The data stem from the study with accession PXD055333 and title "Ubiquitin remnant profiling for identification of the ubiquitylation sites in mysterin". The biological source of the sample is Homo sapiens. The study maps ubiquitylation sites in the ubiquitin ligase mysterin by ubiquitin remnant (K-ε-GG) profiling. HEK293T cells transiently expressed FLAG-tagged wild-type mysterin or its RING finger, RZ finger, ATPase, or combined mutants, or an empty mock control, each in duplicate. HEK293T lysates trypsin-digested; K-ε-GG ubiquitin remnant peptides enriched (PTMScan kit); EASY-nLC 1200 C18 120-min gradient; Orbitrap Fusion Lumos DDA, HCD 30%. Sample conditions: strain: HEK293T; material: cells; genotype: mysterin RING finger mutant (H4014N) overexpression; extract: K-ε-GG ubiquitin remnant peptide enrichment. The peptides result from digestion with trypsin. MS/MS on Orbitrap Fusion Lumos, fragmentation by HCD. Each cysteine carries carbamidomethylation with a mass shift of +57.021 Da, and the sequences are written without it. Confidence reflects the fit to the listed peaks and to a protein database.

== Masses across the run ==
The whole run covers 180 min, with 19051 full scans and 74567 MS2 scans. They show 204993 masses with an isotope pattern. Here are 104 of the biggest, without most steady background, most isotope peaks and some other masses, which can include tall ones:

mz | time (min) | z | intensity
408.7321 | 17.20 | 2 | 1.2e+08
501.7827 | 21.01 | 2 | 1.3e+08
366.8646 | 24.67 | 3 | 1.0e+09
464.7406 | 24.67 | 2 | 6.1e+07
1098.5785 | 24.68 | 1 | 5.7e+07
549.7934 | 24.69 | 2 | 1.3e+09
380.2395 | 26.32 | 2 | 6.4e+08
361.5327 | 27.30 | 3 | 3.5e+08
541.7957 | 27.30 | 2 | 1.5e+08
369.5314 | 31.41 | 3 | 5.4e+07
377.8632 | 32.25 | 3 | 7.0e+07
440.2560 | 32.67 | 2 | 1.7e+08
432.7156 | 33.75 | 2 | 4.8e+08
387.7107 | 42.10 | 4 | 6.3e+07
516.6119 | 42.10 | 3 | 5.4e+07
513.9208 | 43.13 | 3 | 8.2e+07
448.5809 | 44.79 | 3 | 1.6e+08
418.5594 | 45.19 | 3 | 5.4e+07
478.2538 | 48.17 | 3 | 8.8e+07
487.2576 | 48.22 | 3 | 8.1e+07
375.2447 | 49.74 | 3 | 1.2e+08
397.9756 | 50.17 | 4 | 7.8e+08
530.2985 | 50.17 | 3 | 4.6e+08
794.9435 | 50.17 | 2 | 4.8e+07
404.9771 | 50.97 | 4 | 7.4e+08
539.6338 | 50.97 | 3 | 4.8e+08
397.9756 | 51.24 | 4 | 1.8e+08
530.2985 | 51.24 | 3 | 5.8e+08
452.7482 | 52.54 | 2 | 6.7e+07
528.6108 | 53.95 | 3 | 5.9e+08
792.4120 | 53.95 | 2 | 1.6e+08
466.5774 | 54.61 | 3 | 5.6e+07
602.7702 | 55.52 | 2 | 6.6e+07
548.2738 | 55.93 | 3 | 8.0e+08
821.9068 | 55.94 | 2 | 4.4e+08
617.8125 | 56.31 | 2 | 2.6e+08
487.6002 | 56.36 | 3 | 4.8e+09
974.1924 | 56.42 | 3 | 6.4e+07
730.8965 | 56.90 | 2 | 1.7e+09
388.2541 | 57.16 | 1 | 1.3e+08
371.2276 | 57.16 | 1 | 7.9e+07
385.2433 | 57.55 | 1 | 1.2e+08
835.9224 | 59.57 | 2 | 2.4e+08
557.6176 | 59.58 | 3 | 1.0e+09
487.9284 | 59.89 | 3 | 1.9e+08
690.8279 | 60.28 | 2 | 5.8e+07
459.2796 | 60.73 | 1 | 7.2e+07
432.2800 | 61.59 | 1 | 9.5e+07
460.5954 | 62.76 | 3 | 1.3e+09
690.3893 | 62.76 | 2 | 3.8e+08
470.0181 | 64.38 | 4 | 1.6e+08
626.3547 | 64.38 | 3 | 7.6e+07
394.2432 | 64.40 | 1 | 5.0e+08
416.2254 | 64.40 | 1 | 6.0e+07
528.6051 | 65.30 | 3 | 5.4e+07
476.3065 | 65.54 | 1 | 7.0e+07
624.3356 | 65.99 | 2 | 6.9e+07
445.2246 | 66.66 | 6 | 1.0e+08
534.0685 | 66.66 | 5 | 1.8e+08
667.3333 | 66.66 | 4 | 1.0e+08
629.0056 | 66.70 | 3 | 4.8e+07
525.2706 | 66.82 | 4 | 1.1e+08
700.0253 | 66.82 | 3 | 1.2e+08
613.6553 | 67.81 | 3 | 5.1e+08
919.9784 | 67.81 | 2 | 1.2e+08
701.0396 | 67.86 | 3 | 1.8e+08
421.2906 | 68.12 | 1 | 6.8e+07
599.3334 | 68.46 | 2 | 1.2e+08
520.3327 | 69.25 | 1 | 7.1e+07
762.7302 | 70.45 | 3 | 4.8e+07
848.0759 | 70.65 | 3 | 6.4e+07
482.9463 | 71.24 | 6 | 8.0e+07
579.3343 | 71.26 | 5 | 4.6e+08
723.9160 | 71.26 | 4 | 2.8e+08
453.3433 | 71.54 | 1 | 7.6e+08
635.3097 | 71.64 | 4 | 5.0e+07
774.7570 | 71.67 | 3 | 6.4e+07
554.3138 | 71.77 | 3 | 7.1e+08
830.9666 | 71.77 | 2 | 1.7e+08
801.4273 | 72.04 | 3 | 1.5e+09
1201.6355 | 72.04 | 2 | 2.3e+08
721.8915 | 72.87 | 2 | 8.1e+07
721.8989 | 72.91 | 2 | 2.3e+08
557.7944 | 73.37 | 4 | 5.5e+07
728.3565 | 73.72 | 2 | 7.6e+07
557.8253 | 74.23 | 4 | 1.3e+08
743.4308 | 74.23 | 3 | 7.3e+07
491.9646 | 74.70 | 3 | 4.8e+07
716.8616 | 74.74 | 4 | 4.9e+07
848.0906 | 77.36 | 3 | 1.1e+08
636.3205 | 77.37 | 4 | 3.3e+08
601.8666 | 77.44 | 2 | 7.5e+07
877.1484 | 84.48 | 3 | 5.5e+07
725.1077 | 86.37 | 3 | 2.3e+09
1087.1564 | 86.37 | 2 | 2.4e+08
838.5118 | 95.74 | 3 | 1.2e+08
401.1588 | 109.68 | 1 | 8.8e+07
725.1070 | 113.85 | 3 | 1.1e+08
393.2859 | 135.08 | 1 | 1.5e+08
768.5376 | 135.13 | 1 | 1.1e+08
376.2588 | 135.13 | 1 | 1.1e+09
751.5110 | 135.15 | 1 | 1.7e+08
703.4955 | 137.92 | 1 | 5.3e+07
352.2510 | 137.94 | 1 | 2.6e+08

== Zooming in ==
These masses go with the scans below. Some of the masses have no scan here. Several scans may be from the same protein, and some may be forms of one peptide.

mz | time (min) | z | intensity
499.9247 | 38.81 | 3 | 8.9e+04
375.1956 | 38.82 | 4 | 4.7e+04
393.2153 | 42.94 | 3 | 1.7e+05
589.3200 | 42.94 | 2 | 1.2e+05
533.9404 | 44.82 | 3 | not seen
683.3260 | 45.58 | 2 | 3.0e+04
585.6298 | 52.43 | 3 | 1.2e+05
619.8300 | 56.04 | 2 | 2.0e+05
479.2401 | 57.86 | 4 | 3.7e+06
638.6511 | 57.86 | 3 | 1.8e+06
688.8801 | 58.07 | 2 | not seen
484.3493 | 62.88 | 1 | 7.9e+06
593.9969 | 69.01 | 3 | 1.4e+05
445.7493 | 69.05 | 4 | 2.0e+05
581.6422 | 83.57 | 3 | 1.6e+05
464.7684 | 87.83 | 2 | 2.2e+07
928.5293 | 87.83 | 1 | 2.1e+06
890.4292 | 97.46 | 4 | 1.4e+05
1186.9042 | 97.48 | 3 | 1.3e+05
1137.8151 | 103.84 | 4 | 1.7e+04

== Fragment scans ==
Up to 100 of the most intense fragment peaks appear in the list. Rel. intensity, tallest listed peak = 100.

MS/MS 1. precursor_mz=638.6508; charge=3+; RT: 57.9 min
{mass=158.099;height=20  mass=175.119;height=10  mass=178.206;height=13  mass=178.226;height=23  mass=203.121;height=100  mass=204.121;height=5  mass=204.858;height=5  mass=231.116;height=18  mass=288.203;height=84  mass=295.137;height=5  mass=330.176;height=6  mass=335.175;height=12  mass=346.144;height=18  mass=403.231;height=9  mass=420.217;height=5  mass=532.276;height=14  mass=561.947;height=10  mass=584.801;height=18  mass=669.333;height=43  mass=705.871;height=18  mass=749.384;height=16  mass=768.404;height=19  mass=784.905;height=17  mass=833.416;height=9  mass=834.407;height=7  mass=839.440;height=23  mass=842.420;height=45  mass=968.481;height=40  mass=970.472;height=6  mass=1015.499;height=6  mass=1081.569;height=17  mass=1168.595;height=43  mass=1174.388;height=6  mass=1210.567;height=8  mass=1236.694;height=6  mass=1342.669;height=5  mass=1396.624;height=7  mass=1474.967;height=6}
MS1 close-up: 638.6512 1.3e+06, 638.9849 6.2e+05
Ions assigned: y1 = 175.119; y2 = 288.203; y3 = 403.231; y4 = 532.276; y5 = 669.333; y5^2 = 335.175; y6 = 768.404; y7 = 839.440; y7^2 = 420.217; y8 = 968.481; y9 = 1081.569; y10 = 1168.595; y10^2 = 584.801; y11^2 = 705.871; y12^2 = 749.384; y13^2 = 784.905; y14^2 = 842.420; y14^3 = 561.947; b2 = 231.116; b3 = 346.144; y14-H2O^2 = 833.416; a2 = 203.121; internal-SK[GG] = 330.176
Peptide candidates:
1. MVDASK[GG]SIEAVHEDIR, near certain, 99%

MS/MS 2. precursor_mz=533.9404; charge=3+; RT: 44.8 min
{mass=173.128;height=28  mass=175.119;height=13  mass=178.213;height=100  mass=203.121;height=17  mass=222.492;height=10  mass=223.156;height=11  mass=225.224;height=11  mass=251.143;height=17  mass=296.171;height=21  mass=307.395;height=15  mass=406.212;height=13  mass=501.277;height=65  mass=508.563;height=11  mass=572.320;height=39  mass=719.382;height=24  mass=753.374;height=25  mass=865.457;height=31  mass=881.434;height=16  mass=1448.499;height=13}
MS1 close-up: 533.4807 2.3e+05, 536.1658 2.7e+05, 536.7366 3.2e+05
Ions assigned: y1 = 175.119; y4 = 501.277; y4^2 = 251.143; y5 = 572.320; y6 = 719.382; b7 = 881.434; a2 = 223.156
Peptide candidates:
1. HIK[GG]EAGMFAPTQR, very likely, 90%

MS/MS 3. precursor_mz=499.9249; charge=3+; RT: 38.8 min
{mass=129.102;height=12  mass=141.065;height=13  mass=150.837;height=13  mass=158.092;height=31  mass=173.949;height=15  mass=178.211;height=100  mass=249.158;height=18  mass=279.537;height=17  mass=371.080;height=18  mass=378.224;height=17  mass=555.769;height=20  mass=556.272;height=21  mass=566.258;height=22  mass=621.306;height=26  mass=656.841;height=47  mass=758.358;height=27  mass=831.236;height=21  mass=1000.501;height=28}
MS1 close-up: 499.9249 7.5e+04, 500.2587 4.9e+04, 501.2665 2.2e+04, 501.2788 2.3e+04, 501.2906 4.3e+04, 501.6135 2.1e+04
Ions assigned: y5 = 621.306; y6 = 758.358; y7 = 1000.501; y10^2 = 656.841; y8-H2O^2 = 555.769; y8-NH3^2 = 556.272; a2 = 158.092
Peptide candidates:
1. NAALQK[GG]HVESMR, very likely, 90%

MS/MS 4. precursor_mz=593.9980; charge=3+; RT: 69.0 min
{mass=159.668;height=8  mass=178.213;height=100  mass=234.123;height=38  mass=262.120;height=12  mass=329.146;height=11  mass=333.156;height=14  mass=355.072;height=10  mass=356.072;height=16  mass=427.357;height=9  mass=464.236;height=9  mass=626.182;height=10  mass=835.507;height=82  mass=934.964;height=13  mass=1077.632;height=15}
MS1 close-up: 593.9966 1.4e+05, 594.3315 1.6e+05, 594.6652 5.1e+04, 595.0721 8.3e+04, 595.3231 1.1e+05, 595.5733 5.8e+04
Ions assigned: y7 = 835.507; y8 = 1077.632; b2 = 262.120; b3 = 333.156; b7-H2O^2 = 464.236; a2 = 234.123; internal-AEQ = 329.146
Peptide candidates:
1. NFAEQLK[GG]PLVHLEK, very likely, 90%

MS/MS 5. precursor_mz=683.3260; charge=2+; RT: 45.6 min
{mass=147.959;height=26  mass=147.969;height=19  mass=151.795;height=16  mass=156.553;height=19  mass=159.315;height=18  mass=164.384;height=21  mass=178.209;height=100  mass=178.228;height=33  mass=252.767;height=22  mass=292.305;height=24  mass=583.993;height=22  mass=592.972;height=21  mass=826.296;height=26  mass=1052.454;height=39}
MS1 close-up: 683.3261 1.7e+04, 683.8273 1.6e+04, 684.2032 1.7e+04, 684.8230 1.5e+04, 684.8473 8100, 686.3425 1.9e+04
Ions assigned: y6 = 826.296; y8 = 1052.454
Peptide candidates:
1. K[GG]ALLMCEACR, toss-up, 60%

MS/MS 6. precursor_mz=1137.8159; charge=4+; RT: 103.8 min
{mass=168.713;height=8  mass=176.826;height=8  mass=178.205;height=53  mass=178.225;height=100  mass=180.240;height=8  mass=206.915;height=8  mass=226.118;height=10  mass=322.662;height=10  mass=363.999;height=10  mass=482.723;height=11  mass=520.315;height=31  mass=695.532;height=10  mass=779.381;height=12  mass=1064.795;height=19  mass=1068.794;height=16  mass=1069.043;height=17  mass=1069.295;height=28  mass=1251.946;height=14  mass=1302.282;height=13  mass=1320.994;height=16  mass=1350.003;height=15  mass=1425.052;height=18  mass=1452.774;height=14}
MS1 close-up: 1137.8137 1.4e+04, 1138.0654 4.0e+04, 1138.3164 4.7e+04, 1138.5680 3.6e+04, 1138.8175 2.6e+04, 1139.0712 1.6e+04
Ions assigned: no ion series assigned
Peptide candidates: unassigned

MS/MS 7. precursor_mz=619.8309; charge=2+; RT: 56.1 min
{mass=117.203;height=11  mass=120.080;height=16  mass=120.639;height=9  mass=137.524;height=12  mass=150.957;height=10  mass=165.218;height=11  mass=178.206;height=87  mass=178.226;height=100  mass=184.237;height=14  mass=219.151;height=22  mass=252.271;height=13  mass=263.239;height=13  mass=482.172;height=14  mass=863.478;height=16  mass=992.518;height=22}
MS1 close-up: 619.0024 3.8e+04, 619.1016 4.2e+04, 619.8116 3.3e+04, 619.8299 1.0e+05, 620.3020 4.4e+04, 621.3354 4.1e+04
Ions assigned: y6 = 863.478; y7 = 992.518; a2 = 219.151; imm. F = 120.080
Peptide candidates:
1. VFEK[GG]FGEIR, very likely, 90%

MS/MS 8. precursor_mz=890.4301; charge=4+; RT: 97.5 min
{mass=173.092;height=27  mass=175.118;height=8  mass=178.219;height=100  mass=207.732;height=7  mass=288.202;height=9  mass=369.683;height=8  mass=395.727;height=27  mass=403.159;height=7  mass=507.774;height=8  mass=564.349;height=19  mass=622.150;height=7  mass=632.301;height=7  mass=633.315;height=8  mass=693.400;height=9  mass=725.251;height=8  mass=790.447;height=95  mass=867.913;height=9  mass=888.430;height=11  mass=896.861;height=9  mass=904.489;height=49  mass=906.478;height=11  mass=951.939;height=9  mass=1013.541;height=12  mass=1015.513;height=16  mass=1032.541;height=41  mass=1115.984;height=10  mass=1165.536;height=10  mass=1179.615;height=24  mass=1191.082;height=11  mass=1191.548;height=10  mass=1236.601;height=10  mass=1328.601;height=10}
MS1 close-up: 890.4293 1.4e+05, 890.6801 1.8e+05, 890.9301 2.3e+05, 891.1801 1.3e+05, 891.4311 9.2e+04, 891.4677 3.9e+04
Ions assigned: y1 = 175.118; y2 = 288.202; y4 = 564.349; y5 = 693.400; y6 = 790.447; y6^2 = 395.727; y7 = 904.489; y8 = 1032.541; y9 = 1179.615; b2 = 173.092; b6 = 632.301; b16^2 = 951.939; y8-NH3 = 1015.513; y8-H2O^2 = 507.774
Peptide candidates:
1. TAVSCLSQNDWK[GG]LDVATDNFFQNPELYIR, very likely, 90%

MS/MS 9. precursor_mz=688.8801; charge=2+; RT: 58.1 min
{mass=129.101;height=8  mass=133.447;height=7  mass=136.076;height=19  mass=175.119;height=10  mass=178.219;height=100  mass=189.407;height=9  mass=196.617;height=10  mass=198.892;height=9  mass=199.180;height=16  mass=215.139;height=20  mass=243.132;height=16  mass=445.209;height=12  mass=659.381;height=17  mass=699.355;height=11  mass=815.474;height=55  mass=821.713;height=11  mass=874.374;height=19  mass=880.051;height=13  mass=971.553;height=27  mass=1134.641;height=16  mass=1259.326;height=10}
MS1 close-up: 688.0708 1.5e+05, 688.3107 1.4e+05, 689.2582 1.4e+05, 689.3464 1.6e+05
Ions assigned: y1 = 175.119; y4 = 659.381; y6 = 815.474; y8 = 971.553; y9 = 1134.641; b2 = 243.132; b4-H2O = 445.209; a2 = 215.139; imm. Y = 136.076
Peptide candidates:
1. ELYGVGVEK[GG]LR, near certain, 99%

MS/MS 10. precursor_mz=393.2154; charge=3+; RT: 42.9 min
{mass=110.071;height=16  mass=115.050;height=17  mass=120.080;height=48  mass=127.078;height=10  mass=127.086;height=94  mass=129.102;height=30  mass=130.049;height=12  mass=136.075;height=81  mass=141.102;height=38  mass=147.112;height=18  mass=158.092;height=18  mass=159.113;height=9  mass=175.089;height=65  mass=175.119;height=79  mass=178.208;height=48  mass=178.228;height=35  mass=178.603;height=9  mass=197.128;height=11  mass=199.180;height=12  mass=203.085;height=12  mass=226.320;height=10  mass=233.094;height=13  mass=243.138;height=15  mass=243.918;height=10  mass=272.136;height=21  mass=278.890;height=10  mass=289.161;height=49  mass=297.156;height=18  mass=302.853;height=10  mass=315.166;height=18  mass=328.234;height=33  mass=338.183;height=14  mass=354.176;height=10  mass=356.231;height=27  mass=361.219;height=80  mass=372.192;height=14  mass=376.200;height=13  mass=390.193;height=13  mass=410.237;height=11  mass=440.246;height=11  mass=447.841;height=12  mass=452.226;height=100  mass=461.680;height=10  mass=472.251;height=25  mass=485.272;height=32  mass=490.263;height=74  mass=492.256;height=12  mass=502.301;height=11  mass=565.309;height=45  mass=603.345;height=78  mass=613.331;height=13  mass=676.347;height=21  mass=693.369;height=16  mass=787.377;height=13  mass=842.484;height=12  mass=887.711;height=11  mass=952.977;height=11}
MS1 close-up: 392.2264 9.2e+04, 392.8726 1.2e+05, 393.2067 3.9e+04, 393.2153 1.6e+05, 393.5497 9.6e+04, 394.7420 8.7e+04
Ions assigned: y1 = 175.119; y2 = 289.161; y3 = 452.226; y4 = 565.309; y5 = 693.369; b2 = 356.231; b3 = 485.272; b3^2 = 243.138; b4 = 613.331; y1-NH3 = 158.092; y2-NH3 = 272.136; y5-NH3 = 676.347; a2 = 328.234; imm. Y = 136.075
Peptide candidates:
1. K[GG]LEQLYNR, near certain, 99%

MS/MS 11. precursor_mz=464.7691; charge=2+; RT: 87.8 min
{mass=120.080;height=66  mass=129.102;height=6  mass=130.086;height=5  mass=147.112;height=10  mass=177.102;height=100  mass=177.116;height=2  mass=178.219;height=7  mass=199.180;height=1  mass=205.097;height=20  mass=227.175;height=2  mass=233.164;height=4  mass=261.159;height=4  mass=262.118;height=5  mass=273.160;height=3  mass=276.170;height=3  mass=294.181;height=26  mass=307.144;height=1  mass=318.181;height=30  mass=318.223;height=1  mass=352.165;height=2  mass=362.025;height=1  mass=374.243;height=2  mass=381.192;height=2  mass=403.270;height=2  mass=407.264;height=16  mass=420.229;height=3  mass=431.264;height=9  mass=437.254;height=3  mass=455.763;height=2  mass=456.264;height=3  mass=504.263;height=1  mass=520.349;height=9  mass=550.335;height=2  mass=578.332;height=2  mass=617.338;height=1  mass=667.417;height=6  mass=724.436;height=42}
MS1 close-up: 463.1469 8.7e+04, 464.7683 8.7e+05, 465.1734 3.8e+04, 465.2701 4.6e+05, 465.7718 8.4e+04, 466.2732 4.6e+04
Ions assigned: y1 = 147.112; y2 = 294.181; y3 = 407.264; y4 = 520.349; y5 = 667.417; y6 = 724.436; b2 = 205.097; b3 = 262.118; y1-H2O = 129.102; y1-NH3 = 130.086; y2-H2O = 276.170; b5-H2O = 504.263; b6-H2O = 617.338; a2 = 177.102; parent-H2O^2 = 455.763; internal-IL-CO = 199.180; internal-IL = 227.175; internal-FI-CO = 233.164; internal-FI = 261.159; internal-GFI = 318.181; internal-FGF = 352.165; internal-FIL = 374.243; internal-GFIL = 431.264; imm. F = 120.080; parent-H2O^2+i = 456.264
Peptide candidates:
1. GFGFILFK, near certain, 99%

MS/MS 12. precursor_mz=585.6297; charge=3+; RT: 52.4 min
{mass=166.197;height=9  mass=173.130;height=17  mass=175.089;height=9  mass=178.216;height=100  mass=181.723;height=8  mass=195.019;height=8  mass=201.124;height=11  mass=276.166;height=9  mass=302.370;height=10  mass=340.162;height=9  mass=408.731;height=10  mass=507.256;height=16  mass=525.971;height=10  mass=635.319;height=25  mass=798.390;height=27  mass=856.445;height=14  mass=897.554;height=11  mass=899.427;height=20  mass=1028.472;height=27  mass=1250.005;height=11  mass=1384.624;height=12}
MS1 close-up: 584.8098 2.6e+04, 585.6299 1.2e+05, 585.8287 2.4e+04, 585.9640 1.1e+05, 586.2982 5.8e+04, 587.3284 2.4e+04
Ions assigned: y4 = 507.256; y5 = 635.319; y6 = 798.390; y7 = 899.427; y8 = 1028.472; b2 = 201.124; b7 = 856.445; a2 = 173.130
Peptide candidates:
1. LSGLNK[GG]ETYQSCLK, very likely, 90%

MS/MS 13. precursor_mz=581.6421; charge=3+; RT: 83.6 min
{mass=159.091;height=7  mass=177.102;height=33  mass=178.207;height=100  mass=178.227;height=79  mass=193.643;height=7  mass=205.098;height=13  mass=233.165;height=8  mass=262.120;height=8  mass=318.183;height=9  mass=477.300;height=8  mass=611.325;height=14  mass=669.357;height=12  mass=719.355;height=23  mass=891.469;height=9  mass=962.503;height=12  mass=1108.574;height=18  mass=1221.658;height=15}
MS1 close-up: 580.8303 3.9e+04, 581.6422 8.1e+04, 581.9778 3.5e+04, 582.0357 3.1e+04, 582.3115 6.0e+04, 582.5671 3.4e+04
Against scan 11, this peptide measures about 814.38 Da heavier. Recurring here: scan 11's b2 and b3. Shifted by that mass: scan 11's y2 to 1108.574 (y9 here), y3 to 1221.658 (y10 here).
Ions assigned: y7 = 719.355; y9 = 1108.574; y10 = 1221.658; y10^2 = 611.325; b2 = 205.098; b3 = 262.120; a2 = 177.102; internal-GFI = 318.183
Peptide candidates:
1. GFGFILFK[GG]DAASVEK, very likely, 90%

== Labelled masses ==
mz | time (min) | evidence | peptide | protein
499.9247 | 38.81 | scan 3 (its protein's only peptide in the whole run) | NAALQK[GG]HVESMR | HMG20A (rests on one peptide)
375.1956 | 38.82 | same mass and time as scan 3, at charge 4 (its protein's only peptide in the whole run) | NAALQK[GG]HVESMR | HMG20A (rests on one peptide)
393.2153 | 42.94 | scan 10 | K[GG]LEQLYNR | DCUN1D1
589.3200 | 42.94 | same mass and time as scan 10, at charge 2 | K[GG]LEQLYNR | DCUN1D1
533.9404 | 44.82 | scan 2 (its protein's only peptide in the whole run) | HIK[GG]EAGMFAPTQR | PCYT1A (rests on one peptide)
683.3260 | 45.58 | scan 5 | K[GG]ALLMCEACR (uncertain) | RFC3, if the peptide is right
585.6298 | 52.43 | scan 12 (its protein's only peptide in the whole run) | LSGLNK[GG]ETYQSCLK | ORC6 (rests on one peptide)
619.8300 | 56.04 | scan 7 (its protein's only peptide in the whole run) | VFEK[GG]FGEIR | AKAP17A (rests on one peptide)
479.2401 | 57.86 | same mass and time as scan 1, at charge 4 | MVDASK[GG]SIEAVHEDIR | DTYMK
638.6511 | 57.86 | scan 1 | MVDASK[GG]SIEAVHEDIR | DTYMK
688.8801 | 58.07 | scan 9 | ELYGVGVEK[GG]LR | RFC3
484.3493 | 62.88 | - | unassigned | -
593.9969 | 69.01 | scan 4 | NFAEQLK[GG]PLVHLEK | MED18
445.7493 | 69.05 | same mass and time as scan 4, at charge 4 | NFAEQLK[GG]PLVHLEK | MED18
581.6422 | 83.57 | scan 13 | GFGFILFK[GG]DAASVEK | HNRNPAB
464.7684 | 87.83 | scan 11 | GFGFILFK | HNRNPAB
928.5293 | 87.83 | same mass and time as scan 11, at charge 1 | GFGFILFK | HNRNPAB
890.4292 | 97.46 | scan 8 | TAVSCLSQNDWK[GG]LDVATDNFFQNPELYIR | DCUN1D1
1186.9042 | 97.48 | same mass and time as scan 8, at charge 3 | TAVSCLSQNDWK[GG]LDVATDNFFQNPELYIR | DCUN1D1
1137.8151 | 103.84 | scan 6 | unassigned | -

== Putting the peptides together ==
- Scans 8 and 10: 2 peptides of DCN1-like protein 1 (DCUN1D1, Q96GG9). These scans cover residues 25-53 and 64-71 of its 259 residues.
- Scans 11 and 13: 2 peptides of Heterogeneous nuclear ribonucleoprotein A/B (HNRNPAB, Q99729). These scans cover residues 111-125 of its 332 residues.